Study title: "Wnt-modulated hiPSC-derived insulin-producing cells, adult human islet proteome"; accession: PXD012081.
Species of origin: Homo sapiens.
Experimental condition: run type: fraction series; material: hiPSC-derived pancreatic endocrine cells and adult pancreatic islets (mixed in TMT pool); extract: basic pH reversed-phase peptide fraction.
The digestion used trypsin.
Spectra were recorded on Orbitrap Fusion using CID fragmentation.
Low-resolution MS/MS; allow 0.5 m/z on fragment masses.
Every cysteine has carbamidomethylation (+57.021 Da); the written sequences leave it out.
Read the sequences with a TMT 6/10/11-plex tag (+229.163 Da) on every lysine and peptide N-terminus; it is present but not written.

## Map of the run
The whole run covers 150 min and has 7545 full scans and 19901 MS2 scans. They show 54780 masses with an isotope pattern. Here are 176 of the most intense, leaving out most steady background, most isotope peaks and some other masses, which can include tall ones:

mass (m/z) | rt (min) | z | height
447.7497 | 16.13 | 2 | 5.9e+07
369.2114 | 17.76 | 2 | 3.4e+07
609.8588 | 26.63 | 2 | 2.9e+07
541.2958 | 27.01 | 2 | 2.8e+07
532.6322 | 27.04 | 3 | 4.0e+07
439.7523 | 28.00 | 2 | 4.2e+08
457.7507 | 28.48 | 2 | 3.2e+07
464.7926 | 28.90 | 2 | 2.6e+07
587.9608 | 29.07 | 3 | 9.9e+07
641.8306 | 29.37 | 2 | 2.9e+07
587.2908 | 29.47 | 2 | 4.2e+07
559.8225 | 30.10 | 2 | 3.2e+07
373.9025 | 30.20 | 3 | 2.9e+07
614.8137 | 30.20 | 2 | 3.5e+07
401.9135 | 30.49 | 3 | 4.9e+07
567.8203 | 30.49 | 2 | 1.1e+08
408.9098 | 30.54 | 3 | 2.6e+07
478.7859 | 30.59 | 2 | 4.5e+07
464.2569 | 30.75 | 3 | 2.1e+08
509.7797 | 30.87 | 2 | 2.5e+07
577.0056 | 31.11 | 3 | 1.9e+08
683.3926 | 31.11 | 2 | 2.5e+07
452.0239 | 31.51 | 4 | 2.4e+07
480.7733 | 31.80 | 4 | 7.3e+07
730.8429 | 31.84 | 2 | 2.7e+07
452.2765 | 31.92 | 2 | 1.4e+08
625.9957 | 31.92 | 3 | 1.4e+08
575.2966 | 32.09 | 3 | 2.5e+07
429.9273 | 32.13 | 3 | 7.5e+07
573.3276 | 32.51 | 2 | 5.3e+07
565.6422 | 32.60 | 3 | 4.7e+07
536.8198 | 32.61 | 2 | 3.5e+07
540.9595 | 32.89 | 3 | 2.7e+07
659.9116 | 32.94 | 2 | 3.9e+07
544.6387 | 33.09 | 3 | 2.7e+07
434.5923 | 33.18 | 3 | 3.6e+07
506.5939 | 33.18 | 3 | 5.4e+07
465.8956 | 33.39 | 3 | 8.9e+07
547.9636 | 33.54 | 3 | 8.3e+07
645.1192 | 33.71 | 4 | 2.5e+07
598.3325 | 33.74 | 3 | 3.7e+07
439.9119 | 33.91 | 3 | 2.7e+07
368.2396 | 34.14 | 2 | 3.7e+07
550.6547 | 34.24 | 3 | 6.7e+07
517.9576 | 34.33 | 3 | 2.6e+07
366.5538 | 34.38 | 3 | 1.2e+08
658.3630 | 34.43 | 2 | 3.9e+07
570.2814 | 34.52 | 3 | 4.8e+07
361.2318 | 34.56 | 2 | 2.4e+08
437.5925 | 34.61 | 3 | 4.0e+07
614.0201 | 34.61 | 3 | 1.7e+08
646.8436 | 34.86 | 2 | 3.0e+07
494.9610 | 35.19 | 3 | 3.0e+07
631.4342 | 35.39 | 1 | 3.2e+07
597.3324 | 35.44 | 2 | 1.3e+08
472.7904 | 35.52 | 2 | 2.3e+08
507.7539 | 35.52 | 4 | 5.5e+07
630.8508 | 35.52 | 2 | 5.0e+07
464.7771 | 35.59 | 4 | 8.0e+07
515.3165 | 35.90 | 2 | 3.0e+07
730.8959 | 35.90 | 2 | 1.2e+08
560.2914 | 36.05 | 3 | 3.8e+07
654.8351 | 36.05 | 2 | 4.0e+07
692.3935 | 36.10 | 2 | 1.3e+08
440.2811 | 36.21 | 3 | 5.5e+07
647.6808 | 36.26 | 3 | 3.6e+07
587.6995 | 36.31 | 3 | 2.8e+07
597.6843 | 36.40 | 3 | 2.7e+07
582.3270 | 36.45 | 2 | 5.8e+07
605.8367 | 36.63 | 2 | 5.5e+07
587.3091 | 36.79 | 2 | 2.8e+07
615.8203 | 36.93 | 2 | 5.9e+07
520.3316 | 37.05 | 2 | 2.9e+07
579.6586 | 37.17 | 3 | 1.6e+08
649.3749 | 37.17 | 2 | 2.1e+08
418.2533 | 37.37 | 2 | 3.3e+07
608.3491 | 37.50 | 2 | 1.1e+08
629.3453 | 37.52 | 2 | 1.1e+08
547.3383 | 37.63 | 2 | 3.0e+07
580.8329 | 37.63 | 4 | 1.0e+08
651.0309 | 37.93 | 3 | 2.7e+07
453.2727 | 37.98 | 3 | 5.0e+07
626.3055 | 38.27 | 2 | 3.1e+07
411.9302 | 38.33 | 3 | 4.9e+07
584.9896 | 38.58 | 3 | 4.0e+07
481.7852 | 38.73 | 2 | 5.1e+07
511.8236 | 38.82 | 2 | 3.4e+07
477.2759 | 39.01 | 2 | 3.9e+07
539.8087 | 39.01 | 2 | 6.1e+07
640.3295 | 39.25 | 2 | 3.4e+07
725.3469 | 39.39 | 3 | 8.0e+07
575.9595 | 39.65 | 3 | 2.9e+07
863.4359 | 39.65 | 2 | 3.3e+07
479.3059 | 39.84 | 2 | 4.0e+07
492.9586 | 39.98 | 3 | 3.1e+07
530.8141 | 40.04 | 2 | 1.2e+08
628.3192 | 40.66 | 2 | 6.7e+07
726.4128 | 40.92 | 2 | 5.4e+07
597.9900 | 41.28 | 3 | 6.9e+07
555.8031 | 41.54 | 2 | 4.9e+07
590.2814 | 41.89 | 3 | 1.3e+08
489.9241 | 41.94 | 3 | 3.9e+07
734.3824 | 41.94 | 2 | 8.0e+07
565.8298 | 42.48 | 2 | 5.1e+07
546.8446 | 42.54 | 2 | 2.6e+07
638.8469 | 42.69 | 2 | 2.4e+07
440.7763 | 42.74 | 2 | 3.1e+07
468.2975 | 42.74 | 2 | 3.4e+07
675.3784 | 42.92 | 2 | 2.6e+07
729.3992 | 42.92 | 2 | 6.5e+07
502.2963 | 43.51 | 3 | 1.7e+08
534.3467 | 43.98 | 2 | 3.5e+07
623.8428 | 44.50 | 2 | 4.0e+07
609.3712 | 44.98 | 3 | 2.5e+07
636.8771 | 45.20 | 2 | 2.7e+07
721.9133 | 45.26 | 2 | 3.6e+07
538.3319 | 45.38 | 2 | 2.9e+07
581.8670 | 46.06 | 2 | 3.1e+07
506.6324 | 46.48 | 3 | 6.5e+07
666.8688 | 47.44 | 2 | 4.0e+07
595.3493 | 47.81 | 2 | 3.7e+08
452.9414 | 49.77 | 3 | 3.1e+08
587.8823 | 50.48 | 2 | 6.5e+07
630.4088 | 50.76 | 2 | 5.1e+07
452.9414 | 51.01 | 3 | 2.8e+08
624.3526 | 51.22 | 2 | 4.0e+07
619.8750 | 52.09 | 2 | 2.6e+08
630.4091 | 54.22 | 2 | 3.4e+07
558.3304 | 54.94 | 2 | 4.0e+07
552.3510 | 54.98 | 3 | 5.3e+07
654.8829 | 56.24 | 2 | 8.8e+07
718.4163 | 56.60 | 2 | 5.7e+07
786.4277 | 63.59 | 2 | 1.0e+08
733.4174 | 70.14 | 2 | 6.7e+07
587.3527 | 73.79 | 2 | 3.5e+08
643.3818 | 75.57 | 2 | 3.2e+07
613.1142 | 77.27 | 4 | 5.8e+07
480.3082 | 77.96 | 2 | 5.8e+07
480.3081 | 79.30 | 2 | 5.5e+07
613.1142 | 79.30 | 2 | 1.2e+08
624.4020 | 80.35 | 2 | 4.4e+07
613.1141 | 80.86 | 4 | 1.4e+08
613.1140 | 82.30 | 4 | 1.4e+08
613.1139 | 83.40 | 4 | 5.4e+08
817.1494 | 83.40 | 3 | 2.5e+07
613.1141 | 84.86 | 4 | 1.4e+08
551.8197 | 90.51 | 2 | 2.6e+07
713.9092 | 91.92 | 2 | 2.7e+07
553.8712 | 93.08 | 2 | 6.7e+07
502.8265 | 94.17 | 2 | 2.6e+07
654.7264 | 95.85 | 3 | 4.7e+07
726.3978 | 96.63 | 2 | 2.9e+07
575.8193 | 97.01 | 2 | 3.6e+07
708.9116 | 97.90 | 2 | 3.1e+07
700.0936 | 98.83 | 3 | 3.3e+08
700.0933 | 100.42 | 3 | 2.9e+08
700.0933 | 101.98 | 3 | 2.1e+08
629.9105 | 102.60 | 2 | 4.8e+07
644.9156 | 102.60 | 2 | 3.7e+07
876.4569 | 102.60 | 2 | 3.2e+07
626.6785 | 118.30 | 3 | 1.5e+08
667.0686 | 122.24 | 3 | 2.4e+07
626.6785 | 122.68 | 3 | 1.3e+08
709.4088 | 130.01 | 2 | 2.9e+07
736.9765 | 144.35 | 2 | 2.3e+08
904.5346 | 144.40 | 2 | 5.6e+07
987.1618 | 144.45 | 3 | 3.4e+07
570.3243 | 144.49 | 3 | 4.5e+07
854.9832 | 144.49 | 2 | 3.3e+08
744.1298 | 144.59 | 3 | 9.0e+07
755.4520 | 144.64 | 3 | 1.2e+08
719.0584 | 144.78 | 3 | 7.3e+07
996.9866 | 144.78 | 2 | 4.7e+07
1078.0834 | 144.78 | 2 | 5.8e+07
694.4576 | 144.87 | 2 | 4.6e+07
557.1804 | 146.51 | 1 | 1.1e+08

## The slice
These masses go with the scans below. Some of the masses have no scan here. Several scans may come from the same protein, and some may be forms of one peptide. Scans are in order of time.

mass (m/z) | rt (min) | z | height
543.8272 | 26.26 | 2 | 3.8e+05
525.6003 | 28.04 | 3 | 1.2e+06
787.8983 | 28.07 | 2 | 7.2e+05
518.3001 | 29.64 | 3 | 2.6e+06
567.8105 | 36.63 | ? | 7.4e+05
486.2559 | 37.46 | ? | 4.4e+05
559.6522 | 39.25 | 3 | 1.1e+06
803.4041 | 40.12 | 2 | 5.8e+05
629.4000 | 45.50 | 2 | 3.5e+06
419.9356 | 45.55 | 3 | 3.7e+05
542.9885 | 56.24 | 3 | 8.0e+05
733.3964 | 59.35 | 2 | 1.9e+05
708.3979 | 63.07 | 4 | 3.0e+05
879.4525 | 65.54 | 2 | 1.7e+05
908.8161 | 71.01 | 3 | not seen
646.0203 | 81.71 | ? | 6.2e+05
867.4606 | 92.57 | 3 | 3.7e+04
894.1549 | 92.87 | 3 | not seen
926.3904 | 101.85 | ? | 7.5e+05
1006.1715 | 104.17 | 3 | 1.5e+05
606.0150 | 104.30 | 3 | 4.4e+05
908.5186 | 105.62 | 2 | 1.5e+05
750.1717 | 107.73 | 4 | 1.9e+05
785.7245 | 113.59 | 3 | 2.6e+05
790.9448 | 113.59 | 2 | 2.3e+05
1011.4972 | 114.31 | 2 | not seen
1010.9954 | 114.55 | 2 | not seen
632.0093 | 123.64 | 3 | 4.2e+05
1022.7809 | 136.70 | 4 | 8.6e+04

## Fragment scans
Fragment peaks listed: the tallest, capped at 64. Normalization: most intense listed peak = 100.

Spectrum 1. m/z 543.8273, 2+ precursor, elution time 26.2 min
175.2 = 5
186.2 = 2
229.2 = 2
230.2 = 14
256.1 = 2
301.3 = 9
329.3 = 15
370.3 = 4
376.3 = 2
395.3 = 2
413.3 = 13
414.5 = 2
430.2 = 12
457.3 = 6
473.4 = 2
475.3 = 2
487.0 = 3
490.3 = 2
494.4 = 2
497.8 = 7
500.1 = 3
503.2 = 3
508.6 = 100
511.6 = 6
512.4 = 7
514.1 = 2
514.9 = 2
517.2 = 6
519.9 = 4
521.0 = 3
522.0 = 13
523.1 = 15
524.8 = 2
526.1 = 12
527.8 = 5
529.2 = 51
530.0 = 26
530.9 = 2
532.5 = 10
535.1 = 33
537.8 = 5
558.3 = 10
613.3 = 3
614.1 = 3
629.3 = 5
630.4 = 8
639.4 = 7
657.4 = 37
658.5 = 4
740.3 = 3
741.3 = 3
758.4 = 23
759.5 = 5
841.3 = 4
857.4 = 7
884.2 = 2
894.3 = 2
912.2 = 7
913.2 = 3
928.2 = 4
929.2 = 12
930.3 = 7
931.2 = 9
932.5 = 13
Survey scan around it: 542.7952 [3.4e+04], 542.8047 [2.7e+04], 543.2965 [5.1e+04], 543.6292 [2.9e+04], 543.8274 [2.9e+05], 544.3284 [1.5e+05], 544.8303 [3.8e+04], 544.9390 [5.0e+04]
Candidates: {"VQTVPSAR": "99%"}
Protein: Speckle targeted PIP5K1A-regulated poly(A) polymerase (TUT1, Q9H6E5)
Peak identities: 175.2: y1; 301.3: a1; 329.3: b1; 413.3: y4-NH3; 430.2: y4; 457.3: b2; 512.4: y5-NH3; 529.2: y5; 535.1: precursor-H2O²⁺; 558.3: b3; 613.3: y6-NH3; 629.3: a4; 630.4: y6; 639.4: b4-H2O; 657.4: b4; 658.5: b4 isotope; 740.3: y7-H2O; 741.3: y7-NH3; 758.4: y7; 759.5: y7 isotope

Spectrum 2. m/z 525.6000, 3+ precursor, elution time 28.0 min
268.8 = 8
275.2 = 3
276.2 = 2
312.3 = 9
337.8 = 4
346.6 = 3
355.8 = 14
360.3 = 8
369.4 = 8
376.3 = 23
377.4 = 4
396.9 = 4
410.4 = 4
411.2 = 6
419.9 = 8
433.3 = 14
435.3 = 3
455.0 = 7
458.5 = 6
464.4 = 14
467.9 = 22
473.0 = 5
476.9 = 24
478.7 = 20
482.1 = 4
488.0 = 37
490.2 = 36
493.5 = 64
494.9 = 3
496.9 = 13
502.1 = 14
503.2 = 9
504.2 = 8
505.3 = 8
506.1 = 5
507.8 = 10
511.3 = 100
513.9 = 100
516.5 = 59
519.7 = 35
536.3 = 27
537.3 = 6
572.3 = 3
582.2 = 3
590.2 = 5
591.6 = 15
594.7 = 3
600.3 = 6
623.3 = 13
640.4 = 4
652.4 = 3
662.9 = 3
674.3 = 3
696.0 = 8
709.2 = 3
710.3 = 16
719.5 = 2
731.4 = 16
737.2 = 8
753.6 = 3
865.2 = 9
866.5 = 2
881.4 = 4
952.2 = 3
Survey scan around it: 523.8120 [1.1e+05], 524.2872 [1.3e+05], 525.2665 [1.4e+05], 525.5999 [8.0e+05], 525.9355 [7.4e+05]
Candidates: {"SGESFQSSCK": "99%"}
Protein: CCN family member 2 (CCN2, P29279)
Peak identities: 268.8: y2²⁺; 312.3: y3²⁺; 355.8: y4²⁺; 369.4: b5²⁺; 376.3: y1; 377.4: y1 isotope; 419.9: y5²⁺; 433.3: b6²⁺; 467.9: b7-H2O²⁺; 476.9: b7²⁺; 493.5: y6²⁺; 511.3: b8-H2O²⁺; 519.7: precursor-H2O³⁺; 536.3: y2; 537.3: y2 isotope; 572.3: b4-H2O; 590.2: b4; 600.3: b9²⁺; 623.3: y3; 710.3: y4; 737.2: b5; 865.2: b6

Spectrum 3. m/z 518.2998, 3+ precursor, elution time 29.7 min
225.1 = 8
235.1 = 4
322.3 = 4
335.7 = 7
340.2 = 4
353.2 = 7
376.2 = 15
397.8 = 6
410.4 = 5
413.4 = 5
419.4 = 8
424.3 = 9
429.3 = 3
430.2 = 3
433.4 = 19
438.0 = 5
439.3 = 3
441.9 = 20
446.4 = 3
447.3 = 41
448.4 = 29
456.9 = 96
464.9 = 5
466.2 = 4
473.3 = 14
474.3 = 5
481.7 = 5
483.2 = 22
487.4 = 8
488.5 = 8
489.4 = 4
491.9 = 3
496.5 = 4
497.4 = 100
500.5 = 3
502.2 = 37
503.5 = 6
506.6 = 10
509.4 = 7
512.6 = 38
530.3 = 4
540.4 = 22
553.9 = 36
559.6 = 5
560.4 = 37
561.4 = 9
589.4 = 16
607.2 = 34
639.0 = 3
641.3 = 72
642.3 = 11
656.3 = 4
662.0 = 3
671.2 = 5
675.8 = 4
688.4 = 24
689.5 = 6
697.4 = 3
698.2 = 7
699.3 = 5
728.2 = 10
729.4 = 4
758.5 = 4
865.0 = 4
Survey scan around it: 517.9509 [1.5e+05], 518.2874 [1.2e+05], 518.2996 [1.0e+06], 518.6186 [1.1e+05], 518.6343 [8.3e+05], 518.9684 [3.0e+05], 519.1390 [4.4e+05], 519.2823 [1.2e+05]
Candidates: {"GAAPDSHQLAK": "99%"}
Protein: Speckle targeted PIP5K1A-regulated poly(A) polymerase (TUT1, Q9H6E5)
Peak identities: 376.2: y1; 413.4: y5²⁺; 424.3: b7-H2O²⁺; 433.4: b7²⁺; 447.3: y2; 456.9: y6²⁺; 497.4: b8²⁺; 512.6: precursor-H2O³⁺; 553.9: b9²⁺; 560.4: y3; 561.4: y3 isotope; 589.4: b10²⁺ or y9-H2O²⁺; 641.3: b5; 642.3: b5 isotope; 688.4: y4; 689.5: y4 isotope; 728.2: b6

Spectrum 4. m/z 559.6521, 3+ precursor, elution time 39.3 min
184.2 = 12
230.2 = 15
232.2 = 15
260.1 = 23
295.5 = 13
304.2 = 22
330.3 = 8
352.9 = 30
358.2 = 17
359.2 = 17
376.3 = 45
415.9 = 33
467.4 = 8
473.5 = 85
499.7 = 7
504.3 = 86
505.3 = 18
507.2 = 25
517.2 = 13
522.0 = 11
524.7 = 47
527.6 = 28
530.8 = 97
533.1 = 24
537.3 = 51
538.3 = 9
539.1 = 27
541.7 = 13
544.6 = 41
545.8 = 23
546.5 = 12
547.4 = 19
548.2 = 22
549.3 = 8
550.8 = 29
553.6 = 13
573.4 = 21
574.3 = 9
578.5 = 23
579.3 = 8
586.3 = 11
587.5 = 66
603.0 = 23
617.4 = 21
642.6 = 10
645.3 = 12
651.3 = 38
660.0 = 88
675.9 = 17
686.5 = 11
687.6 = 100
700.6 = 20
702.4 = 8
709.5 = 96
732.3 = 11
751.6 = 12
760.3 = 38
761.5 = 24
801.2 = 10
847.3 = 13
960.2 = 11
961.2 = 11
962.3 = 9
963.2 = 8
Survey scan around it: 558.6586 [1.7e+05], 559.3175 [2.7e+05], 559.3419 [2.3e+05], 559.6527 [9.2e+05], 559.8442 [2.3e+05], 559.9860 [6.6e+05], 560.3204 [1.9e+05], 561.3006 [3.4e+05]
Candidates: {"ANSTGTLVITDPTR as its M+2 isotope": "35%", "HYGESITNIGK": "10%"}
Another sequence also explains some of the peaks.
Protein: Contactin-1 (CNTN1, Q12860), if the peptide is right
Peak identities under the best match: 330.3: b5²⁺; 587.5: y11²⁺; 603.0: b4; 660.0: b5; 687.6: y13²⁺; 702.4: y6; 801.2: y7

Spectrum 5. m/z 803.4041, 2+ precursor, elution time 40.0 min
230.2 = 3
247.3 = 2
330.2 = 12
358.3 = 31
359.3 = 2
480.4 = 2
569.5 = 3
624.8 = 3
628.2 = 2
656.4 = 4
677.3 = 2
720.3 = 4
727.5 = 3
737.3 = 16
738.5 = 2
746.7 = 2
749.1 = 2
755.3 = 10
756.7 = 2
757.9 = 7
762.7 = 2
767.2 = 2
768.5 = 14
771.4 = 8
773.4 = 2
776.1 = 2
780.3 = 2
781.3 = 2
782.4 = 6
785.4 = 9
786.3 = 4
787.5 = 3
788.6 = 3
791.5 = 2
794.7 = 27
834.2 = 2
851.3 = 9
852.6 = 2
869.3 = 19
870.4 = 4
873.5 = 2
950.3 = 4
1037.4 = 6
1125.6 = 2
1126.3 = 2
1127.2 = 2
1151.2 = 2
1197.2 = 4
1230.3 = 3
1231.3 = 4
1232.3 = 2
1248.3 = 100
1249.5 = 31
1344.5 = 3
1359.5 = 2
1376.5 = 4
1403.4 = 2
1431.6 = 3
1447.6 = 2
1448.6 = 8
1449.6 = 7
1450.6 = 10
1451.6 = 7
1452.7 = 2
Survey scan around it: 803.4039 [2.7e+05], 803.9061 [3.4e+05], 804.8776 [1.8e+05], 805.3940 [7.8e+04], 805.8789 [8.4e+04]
Candidates: {"QPNSVNPCAFSR": "99%"}
Protein: Low-density lipoprotein receptor-related protein 2 (LRP2, P98164)
Peak identities: 330.2: a1; 358.3: b1; 359.3: b1 isotope; 569.5: b3; 624.8: y11²⁺; 656.4: b4; 720.3: y6-NH3; 727.5: a5; 737.3: y6 or b5-H2O; 755.3: b5; 834.2: y7-NH3; 851.3: y7; 869.3: b6; 870.4: b6 isotope; 950.3: y8; 1037.4: y9; 1248.3: y11; 1249.5: y11 isotope; 1344.5: b10; 1431.6: b11

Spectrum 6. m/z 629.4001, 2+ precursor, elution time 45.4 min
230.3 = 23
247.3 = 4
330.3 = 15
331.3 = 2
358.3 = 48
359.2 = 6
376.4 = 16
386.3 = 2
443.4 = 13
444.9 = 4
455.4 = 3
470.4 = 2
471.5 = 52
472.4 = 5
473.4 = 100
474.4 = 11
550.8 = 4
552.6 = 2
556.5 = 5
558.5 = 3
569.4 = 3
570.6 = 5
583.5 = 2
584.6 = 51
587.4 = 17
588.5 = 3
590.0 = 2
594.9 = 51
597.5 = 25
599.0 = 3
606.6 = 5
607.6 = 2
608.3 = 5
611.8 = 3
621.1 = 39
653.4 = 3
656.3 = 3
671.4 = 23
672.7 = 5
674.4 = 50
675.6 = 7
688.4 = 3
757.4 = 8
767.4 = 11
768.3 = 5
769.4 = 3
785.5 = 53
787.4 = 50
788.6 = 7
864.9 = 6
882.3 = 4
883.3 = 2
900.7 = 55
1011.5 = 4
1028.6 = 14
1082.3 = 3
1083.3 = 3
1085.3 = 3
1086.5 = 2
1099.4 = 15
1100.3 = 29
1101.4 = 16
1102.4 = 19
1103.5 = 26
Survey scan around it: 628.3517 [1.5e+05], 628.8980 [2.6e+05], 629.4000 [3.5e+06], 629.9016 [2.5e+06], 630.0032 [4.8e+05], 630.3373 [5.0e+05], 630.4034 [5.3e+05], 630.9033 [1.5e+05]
Candidates: {"QILSNPK": "99%"}
Protein: N-alpha-acetyltransferase 15, NatA auxiliary subunit (NAA15, Q9BXJ9)
Peak identities: 330.3: a1; 358.3: b1; 376.4: y1; 443.4: a2; 455.4: y2-H2O; 471.5: b2; 472.4: b2 isotope; 473.4: y2; 474.4: y2 isotope; 556.5: a3; 569.4: y3-H2O; 584.6: b3; 587.4: y3; 588.5: y3 isotope; 671.4: b4; 674.4: y4; 785.5: b5; 787.4: y5; 900.7: y6

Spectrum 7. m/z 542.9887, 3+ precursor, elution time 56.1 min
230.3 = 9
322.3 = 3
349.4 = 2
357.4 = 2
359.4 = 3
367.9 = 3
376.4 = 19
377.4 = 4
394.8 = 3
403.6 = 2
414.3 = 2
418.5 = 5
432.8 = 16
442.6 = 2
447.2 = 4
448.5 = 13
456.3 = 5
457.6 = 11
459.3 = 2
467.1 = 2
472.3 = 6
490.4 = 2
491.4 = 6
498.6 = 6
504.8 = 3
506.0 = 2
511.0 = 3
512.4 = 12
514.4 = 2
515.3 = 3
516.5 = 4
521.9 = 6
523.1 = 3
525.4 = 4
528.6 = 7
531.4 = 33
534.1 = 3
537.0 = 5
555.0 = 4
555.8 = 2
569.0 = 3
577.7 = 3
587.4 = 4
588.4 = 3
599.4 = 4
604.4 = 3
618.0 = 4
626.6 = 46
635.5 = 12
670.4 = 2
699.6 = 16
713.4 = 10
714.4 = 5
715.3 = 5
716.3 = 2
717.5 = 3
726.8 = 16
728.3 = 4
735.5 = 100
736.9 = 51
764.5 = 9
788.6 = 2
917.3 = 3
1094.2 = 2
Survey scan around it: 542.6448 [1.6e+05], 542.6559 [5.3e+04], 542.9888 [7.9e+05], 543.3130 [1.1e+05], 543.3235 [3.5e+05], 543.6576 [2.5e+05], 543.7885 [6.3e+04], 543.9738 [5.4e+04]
Candidates: {"FKECLDK": "99%"}
Protein: N-alpha-acetyltransferase 15, NatA auxiliary subunit (NAA15, Q9BXJ9)
Peak identities: 349.4: a1; 376.4: y1; 432.8: b3²⁺; 447.2: y5²⁺; 491.4: y2; 512.4: b4²⁺; 569.0: b5²⁺; 604.4: y3; 626.6: b6²⁺; 717.5: b2-NH3; 764.5: y4

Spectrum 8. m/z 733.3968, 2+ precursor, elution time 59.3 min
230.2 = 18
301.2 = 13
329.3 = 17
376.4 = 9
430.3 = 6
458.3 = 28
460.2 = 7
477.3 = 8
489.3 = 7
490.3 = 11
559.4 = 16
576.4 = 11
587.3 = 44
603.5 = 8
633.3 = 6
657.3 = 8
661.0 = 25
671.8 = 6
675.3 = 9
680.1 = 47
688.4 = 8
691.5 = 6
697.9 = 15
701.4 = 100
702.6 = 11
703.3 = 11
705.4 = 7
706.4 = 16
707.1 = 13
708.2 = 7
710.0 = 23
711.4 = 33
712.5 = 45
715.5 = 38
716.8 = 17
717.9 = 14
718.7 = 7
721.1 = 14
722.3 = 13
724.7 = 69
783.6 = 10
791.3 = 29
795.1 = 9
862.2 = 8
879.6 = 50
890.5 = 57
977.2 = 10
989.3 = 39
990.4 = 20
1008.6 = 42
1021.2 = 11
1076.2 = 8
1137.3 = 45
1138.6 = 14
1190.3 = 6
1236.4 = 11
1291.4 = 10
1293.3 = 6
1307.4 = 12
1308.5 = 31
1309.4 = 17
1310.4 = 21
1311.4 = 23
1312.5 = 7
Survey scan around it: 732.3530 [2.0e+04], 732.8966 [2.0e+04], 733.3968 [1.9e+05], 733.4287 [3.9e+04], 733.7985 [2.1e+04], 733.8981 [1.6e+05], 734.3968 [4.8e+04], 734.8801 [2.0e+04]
Candidates: {"VEEFGVVSNTR": "99%"}
Protein: Cyclin-C (CCNC, P24863)
Peak identities: 301.2: a1; 329.3: b1; 430.3: a2; 458.3: b2; 460.2: y4-NH3; 477.3: y4; 559.4: a3; 576.4: y5; 587.3: b3; 657.3: y6-H2O; 675.3: y6; 706.4: a4; 724.7: precursor-H2O²⁺; 791.3: b5; 879.6: y8; 890.5: b6; 1008.6: y9; 1137.3: y10

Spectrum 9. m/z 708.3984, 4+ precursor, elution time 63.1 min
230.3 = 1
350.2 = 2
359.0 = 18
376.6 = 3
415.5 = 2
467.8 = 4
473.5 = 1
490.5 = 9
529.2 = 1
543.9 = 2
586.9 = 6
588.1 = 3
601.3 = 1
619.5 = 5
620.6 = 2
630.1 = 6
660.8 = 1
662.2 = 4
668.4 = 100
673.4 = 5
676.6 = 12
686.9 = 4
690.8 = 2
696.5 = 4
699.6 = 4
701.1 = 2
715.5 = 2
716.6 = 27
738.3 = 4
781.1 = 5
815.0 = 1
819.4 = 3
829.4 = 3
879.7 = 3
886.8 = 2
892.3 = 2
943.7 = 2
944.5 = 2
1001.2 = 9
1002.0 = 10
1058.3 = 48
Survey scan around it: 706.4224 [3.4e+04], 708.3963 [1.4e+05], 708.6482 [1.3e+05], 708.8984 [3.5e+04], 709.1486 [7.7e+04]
Candidates: {"KETKPEPMEEDLPENK": "99%"}
Protein: Stress-induced-phosphoprotein 1 (STIP1, P31948)
Peak identities: 359.0: b2²⁺ or y4²⁺; 376.6: y1; 490.5: y2; 619.5: y3; 620.6: y3 isotope; 668.4: b11³⁺; 716.6: y4 or b2; 879.7: b9²⁺; 1002.0: b11²⁺; 1058.3: y14²⁺ or b12²⁺

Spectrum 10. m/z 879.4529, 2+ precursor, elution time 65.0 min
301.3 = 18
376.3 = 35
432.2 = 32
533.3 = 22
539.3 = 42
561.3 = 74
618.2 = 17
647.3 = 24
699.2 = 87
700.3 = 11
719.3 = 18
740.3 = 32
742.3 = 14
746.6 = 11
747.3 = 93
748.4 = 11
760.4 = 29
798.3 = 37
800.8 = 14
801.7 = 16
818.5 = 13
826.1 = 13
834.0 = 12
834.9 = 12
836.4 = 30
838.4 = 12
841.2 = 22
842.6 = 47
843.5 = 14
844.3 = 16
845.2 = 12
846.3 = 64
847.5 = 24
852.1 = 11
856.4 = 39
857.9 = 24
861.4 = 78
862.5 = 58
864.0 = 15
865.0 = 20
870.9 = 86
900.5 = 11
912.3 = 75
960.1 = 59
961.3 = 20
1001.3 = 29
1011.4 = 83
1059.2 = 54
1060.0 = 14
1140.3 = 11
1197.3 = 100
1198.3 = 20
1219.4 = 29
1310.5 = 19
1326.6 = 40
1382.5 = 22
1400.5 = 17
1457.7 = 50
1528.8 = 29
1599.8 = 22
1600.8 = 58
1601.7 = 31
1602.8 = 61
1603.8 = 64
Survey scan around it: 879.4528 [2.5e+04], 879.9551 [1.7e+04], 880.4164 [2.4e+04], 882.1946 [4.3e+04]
Candidates: {"AMEGEVNVCYK": "99%"}
Protein: THO complex subunit 5 (THOC5, Q13769)
Peak identities: 301.3: b1; 376.3: y1; 432.2: b2; 533.3: a3; 539.3: y2; 561.3: b3; 618.2: b4; 699.2: y3; 700.3: y3 isotope; 719.3: a5; 747.3: b5; 748.4: b5 isotope; 798.3: y4; 846.3: b6; 912.3: y5; 960.1: b7; 961.3: b7 isotope; 1011.4: y6; 1140.3: y7; 1197.3: y8; 1198.3: y8 isotope; 1219.4: b9; 1326.6: y9; 1382.5: b10; 1457.7: y10

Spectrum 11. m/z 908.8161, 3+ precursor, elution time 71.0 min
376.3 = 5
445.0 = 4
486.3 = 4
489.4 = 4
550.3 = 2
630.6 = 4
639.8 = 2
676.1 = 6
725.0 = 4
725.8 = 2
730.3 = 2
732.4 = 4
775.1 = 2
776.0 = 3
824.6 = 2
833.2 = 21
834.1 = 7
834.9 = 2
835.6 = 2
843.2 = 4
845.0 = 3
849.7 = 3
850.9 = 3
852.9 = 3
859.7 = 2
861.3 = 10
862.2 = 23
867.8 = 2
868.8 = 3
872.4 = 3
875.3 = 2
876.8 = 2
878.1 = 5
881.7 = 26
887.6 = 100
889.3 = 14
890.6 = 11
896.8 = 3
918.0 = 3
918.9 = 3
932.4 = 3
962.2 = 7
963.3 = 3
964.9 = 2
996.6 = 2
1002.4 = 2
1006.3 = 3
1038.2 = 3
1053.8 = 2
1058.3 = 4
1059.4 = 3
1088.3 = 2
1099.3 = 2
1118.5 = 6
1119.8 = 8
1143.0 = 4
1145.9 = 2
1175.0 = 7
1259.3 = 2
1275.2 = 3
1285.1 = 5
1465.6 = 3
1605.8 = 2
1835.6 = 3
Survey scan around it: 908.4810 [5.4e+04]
Candidates: none found

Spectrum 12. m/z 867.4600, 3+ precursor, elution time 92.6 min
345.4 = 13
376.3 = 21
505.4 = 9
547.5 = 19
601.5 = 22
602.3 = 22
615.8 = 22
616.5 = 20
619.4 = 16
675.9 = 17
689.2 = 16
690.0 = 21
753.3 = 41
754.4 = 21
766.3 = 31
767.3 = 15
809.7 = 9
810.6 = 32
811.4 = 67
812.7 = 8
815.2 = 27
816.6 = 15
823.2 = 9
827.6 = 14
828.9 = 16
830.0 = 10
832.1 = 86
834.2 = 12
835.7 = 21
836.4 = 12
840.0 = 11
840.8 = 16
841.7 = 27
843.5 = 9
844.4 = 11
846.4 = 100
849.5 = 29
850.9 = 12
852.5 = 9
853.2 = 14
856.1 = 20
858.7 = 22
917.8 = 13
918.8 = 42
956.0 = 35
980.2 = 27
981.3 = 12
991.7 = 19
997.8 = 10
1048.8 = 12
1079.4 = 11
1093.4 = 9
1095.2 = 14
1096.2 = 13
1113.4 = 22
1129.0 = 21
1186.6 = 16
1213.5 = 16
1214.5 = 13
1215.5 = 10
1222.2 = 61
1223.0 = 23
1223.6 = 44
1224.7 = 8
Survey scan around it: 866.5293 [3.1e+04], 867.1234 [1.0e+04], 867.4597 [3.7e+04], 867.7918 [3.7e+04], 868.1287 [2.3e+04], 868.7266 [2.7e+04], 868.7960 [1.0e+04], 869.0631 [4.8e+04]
Candidates: {"DVYKEHFQDDVFNEK": "99%"}
Protein: Nicotinamide phosphoribosyltransferase (NAMPT, P43490)
Peak identities: 345.4: b1; 376.3: y1; 505.4: y2; 547.5: b5²⁺; 602.3: y3-NH3; 615.8: b6²⁺; 619.4: y3; 753.3: b8²⁺; 766.3: y4; 767.3: y4 isotope; 811.4: b9²⁺; 917.8: b11²⁺; 991.7: b12²⁺; 997.8: y12²⁺; 1048.8: b13²⁺; 1079.4: y13²⁺; 1113.4: b14²⁺; 1223.6: y8; 1224.7: y8 isotope

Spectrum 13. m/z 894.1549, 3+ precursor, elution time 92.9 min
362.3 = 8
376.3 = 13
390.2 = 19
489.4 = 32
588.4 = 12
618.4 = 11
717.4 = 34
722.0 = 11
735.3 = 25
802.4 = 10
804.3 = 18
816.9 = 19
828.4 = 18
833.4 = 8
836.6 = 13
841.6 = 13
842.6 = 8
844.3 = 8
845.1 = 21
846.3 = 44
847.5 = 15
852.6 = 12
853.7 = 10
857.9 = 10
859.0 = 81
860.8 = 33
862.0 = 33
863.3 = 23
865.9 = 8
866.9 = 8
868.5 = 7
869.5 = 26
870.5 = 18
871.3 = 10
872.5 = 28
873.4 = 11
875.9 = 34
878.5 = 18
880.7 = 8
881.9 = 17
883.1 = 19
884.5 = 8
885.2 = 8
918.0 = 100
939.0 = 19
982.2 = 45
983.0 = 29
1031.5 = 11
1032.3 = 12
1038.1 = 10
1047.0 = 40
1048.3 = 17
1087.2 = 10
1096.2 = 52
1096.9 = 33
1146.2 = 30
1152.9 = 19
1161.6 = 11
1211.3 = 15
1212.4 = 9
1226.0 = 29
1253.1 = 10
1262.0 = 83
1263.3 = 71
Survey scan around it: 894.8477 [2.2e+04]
Candidates: {"CVVESGGPPKYSDEVELK": "99%"}
Protein: Neogenin (NEO1, Q92859)
Peak identities: 362.3: a1; 376.3: y1; 390.2: b1; 489.4: y2; 588.4: b3; 618.4: y3; 717.4: y4 or b4; 735.3: b10²⁺; 804.3: b5; 816.9: b11²⁺; 828.4: y5-H2O; 846.3: y5; 860.8: b12²⁺; 881.9: y11²⁺; 918.0: b13²⁺; 939.0: y13²⁺; 1031.5: y7-NH3; 1032.3: b15²⁺; 1047.0: y15²⁺; 1096.9: y16²⁺ or b16²⁺; 1146.2: y17²⁺

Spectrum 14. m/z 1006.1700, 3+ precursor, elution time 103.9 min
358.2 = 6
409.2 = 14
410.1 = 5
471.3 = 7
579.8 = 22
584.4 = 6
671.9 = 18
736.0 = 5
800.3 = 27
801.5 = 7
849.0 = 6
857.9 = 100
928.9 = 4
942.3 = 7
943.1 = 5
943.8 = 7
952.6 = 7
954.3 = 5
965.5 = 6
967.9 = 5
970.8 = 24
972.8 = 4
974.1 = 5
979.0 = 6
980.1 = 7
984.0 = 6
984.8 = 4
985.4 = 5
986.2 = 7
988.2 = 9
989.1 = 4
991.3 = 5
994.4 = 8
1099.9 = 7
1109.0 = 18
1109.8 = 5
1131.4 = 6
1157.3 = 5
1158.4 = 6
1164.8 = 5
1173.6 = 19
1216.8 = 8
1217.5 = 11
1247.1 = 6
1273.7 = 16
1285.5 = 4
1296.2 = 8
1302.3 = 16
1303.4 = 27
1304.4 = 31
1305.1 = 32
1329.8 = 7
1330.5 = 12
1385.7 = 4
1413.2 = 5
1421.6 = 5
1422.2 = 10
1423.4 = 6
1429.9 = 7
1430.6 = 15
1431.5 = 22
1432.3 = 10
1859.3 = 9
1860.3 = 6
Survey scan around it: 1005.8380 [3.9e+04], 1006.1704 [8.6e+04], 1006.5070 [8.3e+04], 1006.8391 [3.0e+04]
Candidates: {"QLISEKPSQ[Deamidated]EDGNTTEEFDSFR": "35%", "QLISEKPSQEDGNTTEEFDSFR as its M+1 isotope": "20%", "QLISEKPSQEDGN[Deamidated]TTEEFDSFR": "10%"}
Protein: Guided entry of tail-anchored proteins factor CAMLG (CAMLG, P49069), if the peptide is right
Peak identities under the best match: 358.2: b1; 409.2: y3; 410.1: y3 isotope; 471.3: b2; 579.8: b6²⁺; 584.4: b3; 671.9: b8²⁺; 736.0: b9²⁺; 800.3: y6 or b5; 857.9: b11²⁺; 994.4: b14²⁺; 1109.0: y17²⁺ or b16²⁺; 1131.4: y9; 1173.6: y18²⁺ or b17²⁺; 1216.8: y19²⁺; 1247.1: b18²⁺; 1273.7: y20²⁺; 1302.3: y11; 1305.1: b19²⁺; 1330.5: y21²⁺; 1421.6: b21²⁺; 1859.3: y16; 1860.3: y16 isotope

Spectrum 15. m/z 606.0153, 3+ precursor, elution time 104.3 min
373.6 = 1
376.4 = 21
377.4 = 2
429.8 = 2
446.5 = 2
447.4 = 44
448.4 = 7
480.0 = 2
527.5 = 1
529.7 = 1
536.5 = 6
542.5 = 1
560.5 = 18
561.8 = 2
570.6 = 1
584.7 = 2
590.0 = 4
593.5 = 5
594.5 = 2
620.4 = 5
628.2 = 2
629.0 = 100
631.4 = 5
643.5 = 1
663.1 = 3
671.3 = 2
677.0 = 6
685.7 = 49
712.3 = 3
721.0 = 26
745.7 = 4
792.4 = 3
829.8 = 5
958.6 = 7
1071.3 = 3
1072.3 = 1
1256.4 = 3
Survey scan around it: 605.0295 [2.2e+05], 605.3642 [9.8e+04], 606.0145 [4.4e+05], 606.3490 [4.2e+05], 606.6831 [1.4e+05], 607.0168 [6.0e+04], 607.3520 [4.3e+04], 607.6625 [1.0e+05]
Candidates: {"LGENN[Deamidated]AELNALAK": "80%", "LGEN[Deamidated]NAELNALAK": "15%"}
The doubt is over which residue is modified.
Protein: Carboxypeptidase B (CPB1, P15086)
Peak identities under the best match: 376.4: y1; 377.4: y1 isotope; 429.8: y6²⁺; 447.4: y2; 448.4: y2 isotope; 480.0: b7²⁺; 536.5: b8²⁺; 560.5: y3; 593.5: b9²⁺; 629.0: b10²⁺; 631.4: y4; 643.5: b4; 685.7: b11²⁺; 721.0: b12²⁺; 745.7: y5; 958.6: b7

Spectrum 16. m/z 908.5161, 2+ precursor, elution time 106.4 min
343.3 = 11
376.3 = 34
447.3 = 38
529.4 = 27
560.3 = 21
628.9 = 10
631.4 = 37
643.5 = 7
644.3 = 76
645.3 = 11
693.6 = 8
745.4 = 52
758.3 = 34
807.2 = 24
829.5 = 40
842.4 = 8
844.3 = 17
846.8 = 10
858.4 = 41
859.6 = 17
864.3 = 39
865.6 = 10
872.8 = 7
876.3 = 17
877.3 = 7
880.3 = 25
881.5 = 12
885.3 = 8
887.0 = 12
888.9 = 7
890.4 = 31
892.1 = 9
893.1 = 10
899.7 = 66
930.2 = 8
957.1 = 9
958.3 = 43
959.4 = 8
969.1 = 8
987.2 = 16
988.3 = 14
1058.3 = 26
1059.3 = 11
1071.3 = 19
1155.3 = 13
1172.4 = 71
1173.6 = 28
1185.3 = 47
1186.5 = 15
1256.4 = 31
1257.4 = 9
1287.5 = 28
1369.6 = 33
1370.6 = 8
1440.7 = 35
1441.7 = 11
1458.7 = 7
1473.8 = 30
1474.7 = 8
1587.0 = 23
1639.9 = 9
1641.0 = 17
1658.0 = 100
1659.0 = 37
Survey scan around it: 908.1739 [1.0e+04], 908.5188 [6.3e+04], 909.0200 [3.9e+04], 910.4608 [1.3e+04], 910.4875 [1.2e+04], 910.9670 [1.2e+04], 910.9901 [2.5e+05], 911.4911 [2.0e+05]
Candidates: {"LGEN[Deamidated]NAELNALAK": "75%", "LGENN[Deamidated]AELNALAK": "25%"}
The doubt is over which residue is modified.
Protein: Carboxypeptidase B (CPB1, P15086)
Peak identities under the best match: 343.3: b1; 376.3: y1; 447.3: y2; 529.4: b3; 560.3: y3; 631.4: y4; 644.3: b4; 645.3: b4 isotope; 745.4: y5; 758.3: b5; 829.5: b6; 858.4: y6; 859.6: y6 isotope; 899.7: precursor-H2O²⁺; 930.2: a7; 958.3: b7; 959.4: b7 isotope; 1058.3: y8; 1059.3: y8 isotope; 1071.3: b8; 1172.4: y9; 1185.3: b9; 1256.4: b10; 1257.4: b10 isotope; 1287.5: y10; 1369.6: b11; 1370.6: b11 isotope; 1440.7: b12; 1441.7: b12 isotope; 1473.8: y12; 1474.7: y12 isotope

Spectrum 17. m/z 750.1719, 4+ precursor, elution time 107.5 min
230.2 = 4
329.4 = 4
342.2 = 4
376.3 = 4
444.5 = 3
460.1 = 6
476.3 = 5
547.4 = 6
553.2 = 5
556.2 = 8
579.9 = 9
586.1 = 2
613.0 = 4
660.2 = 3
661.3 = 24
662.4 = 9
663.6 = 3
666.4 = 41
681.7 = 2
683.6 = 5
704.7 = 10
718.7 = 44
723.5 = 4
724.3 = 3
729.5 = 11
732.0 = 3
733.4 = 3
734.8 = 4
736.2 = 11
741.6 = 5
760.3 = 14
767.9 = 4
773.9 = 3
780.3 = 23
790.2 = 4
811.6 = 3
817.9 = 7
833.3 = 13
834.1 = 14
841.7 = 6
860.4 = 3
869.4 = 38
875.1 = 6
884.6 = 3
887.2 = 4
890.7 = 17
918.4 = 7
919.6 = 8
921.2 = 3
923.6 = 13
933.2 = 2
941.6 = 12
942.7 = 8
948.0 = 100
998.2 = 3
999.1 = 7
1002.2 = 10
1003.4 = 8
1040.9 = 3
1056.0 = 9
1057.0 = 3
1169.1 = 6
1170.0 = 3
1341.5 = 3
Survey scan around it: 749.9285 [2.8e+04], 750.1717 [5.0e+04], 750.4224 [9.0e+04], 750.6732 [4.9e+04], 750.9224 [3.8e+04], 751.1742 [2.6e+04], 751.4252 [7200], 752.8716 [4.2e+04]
Candidates: {"VFANPEDCVAFGKGENAKK": "99%"}
Protein: Microsomal glutathione S-transferase 1 (MGST1, P10620)
Peak identities: 476.3: b2; 579.9: y10³⁺; 661.3: b4; 662.4: b4 isotope; 666.4: b10²⁺ or y12³⁺; 704.7: y13³⁺; 733.4: y2; 833.3: y9²⁺; 869.4: y10²⁺ or b6-H2O; 887.2: b6; 890.7: y18³⁺; 948.0: b13²⁺; 1002.2: b7; 1056.0: y13²⁺; 1169.1: y15²⁺

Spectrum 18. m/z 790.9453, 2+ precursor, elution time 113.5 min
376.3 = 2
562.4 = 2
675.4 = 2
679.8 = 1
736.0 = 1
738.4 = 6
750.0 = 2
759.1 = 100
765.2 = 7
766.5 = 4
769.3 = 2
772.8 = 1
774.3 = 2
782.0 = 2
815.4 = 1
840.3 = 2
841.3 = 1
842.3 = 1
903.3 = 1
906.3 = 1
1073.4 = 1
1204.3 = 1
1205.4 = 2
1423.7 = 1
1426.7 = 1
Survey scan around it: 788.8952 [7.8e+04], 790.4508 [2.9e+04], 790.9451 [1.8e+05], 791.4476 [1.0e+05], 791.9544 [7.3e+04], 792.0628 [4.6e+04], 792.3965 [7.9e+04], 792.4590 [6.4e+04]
Candidates: {"M[Oxidation]MGLEVLGEK": "80%", "MM[Oxidation]GLEVLGEK": "10%"}
The doubt is over which residue is modified.
Protein: RNA cytosine C(5)-methyltransferase NSUN2 (NSUN2, Q08J23)
Peak identities under the best match: 376.3: y1; 562.4: y3; 782.0: precursor-H2O²⁺; 906.3: b6

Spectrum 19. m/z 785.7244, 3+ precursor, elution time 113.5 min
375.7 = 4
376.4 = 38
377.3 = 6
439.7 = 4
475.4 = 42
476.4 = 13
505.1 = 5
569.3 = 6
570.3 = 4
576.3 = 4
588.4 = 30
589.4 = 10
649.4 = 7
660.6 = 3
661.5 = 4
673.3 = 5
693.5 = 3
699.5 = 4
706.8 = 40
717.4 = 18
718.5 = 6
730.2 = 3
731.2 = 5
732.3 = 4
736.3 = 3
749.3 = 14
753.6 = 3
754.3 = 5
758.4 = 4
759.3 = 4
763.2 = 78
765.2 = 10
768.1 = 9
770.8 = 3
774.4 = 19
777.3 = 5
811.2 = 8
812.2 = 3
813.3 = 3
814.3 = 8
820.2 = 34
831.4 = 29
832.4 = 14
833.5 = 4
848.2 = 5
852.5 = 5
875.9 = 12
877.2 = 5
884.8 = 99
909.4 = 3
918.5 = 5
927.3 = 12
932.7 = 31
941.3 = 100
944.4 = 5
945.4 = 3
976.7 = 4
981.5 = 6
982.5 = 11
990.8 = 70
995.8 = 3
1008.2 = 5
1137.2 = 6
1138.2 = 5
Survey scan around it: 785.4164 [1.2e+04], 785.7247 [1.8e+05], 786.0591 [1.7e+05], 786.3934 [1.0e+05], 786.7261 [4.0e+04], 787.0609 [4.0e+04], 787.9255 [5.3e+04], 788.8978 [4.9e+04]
Candidates: {"HM[Oxidation]SEFMECNLNELVK": "85%", "HMSEFM[Oxidation]ECNLNELVK": "10%"}
The doubt is over which residue is modified.
Protein: Proteasome subunit alpha type-1 (PSMA1, P25786)
Peak identities under the best match: 376.4: y1; 377.3: y1 isotope; 475.4: y2; 476.4: y2 isotope; 569.3: b7²⁺; 588.4: y3; 589.4: y3 isotope; 649.4: b8²⁺; 699.5: y4-H2O; 717.4: y4; 718.5: y4 isotope; 730.2: b4; 763.2: b10²⁺; 820.2: b11²⁺; 831.4: y5; 832.4: y5 isotope; 877.2: b5; 884.8: b12²⁺; 941.3: b13²⁺; 990.8: b14²⁺

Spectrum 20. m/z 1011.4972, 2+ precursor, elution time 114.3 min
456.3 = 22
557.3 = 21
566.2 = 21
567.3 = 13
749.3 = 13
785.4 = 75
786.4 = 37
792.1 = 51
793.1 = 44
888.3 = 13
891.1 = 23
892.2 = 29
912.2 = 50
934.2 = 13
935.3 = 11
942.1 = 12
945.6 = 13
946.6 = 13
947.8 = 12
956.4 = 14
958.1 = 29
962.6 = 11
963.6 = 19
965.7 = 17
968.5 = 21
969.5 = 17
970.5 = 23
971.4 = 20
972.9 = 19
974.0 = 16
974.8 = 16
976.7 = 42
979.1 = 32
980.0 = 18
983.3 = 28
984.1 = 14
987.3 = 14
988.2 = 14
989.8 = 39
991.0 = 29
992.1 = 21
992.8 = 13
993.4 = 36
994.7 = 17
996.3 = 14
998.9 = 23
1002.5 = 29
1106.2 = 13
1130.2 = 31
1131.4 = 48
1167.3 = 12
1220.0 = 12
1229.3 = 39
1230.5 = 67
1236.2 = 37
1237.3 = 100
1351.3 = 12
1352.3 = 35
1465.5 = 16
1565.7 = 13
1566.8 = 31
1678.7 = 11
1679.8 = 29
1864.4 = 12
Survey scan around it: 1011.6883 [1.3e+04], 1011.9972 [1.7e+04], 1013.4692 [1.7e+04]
Candidates: {"LLTLDSEEVPEACCR as its M+1 isotope": "99%"}
Protein: Tetraspanin-18 (TSPAN18, Q96SJ8)
Peak identities: 456.3: b2; 557.3: b3; 566.2: y4 or y9-H2O²⁺; 785.4: b5; 786.4: b5 isotope; 792.1: y6; 891.1: y7; 983.3: b7-H2O; 984.1: b7-H2O isotope; 1130.2: b8; 1229.3: b9; 1236.2: y10; 1351.3: y11; 1565.7: y13; 1678.7: y14

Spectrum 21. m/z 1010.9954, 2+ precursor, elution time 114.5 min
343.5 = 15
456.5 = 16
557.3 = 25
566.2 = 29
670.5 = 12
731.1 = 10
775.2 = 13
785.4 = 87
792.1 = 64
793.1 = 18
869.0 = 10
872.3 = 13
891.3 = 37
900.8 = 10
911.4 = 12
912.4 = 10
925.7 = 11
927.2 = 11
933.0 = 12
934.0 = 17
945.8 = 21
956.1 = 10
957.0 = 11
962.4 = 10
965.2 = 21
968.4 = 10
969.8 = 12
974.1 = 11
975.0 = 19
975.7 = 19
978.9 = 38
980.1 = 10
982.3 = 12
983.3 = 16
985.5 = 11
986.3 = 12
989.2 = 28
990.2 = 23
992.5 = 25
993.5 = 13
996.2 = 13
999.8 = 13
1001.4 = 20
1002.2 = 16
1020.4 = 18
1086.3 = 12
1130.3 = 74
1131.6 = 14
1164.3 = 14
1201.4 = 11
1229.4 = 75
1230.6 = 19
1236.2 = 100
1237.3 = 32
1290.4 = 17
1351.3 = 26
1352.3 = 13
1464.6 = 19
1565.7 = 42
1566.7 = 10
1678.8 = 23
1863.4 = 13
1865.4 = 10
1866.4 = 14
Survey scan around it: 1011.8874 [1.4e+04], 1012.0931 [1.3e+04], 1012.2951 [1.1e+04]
Candidates: {"LLTLDSEEVPEACCR": "99%"}
Protein: Tetraspanin-18 (TSPAN18, Q96SJ8)
Peak identities: 456.5: b2; 557.3: b3; 566.2: y4; 670.5: b4; 775.2: y6-NH3; 785.4: b5; 792.1: y6; 793.1: y6 isotope; 872.3: b6; 891.3: y7; 1001.4: b7; 1020.4: y8; 1130.3: b8; 1229.4: b9; 1236.2: y10; 1237.3: y10 isotope; 1351.3: y11; 1352.3: y11 isotope; 1464.6: y12; 1565.7: y13; 1566.7: y13 isotope; 1678.8: y14

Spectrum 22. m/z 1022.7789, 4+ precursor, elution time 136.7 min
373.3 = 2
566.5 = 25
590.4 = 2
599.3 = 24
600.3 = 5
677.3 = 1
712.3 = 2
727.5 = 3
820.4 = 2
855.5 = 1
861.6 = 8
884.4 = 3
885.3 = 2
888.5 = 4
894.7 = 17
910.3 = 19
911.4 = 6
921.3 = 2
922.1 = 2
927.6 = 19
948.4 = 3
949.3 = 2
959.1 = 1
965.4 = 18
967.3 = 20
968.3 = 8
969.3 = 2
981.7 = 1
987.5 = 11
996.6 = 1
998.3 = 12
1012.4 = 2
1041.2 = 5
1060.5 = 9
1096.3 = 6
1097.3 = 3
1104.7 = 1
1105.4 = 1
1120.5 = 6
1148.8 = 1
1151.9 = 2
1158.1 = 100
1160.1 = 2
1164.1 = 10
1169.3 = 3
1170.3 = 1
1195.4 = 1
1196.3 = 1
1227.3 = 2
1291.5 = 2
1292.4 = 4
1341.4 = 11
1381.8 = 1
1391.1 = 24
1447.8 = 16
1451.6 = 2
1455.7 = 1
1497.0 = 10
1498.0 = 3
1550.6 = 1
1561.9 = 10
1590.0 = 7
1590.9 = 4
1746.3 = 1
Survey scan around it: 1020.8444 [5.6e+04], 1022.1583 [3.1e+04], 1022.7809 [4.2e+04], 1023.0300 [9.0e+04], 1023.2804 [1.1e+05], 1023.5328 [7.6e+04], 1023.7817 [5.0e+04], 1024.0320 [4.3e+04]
Candidates: {"SCLSPKPPQGQEQQGQEDEVVLVEGPTLPETPR": "99%"}
Protein: NFATC2-interacting protein (NFATC2IP, Q8NCF5)
Peak identities: 566.5: b6²⁺; 599.3: y5; 600.3: y5 isotope; 727.5: b9²⁺; 884.4: b12²⁺; 910.3: y8; 911.4: y8 isotope; 948.4: b13²⁺; 967.3: y9; 968.3: y9 isotope; 1012.4: b14²⁺; 1096.3: y10; 1097.3: y10 isotope; 1151.9: y21-H2O²⁺; 1169.3: b17²⁺; 1227.3: b18²⁺; 1341.4: b20²⁺; 1391.1: b21²⁺; 1497.0: b23²⁺; 1590.0: b25²⁺

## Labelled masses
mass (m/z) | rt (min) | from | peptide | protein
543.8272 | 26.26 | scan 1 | VQTVPSAR | TUT1
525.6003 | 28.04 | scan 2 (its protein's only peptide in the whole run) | SGESFQSSCK | CCN2 (rests on one peptide)
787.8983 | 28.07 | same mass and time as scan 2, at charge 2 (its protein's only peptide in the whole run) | SGESFQSSCK | CCN2 (rests on one peptide)
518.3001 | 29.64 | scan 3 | GAAPDSHQLAK | TUT1
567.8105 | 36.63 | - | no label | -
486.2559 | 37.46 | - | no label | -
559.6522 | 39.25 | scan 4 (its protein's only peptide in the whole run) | ANSTGTLVITDPTR as its M+2 isotope (only a guess) | CNTN1, if the peptide is right (rests on one peptide)
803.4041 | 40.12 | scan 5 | QPNSVNPCAFSR | LRP2
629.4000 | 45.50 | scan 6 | QILSNPK | NAA15
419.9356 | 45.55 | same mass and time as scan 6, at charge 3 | QILSNPK | NAA15
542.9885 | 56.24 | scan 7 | FKECLDK | NAA15
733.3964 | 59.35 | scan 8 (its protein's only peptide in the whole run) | VEEFGVVSNTR | CCNC (rests on one peptide)
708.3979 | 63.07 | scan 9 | KETKPEPMEEDLPENK | STIP1
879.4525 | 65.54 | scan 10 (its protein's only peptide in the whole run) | AMEGEVNVCYK | THOC5 (rests on one peptide)
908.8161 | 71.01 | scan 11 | no label | -
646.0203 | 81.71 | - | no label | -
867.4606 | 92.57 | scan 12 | DVYKEHFQDDVFNEK | NAMPT
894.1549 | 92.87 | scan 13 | CVVESGGPPKYSDEVELK | NEO1
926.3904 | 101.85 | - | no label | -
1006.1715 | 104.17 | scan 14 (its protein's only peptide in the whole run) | QLISEKPSQ[Deamidated]EDGNTTEEFDSFR (only a guess) | CAMLG, if the peptide is right (rests on one peptide)
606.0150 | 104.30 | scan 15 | LGENN[Deamidated]AELNALAK (site uncertain) | CPB1
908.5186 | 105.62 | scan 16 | LGEN[Deamidated]NAELNALAK (site uncertain) | CPB1
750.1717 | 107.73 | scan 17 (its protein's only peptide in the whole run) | VFANPEDCVAFGKGENAKK | MGST1 (rests on one peptide)
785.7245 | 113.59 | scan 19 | HM[Oxidation]SEFMECNLNELVK (site uncertain) | PSMA1
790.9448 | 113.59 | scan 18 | M[Oxidation]MGLEVLGEK (site uncertain) | NSUN2
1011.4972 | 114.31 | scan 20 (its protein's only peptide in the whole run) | LLTLDSEEVPEACCR as its M+1 isotope | TSPAN18 (rests on one peptide)
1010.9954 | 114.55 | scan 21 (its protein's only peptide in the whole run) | LLTLDSEEVPEACCR | TSPAN18 (rests on one peptide)
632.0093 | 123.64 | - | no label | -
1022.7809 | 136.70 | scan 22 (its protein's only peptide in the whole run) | SCLSPKPPQGQEQQGQEDEVVLVEGPTLPETPR | NFATC2IP (rests on one peptide)

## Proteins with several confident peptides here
- Scans 1 and 3: 2 peptides of Speckle targeted PIP5K1A-regulated poly(A) polymerase (TUT1, Q9H6E5). These scans cover residues 141-151 and 358-365 of its 874 residues.
- Scans 6 and 7: 2 peptides of N-alpha-acetyltransferase 15, NatA auxiliary subunit (NAA15, Q9BXJ9). These scans cover residues 35-41 and 306-312 of its 866 residues.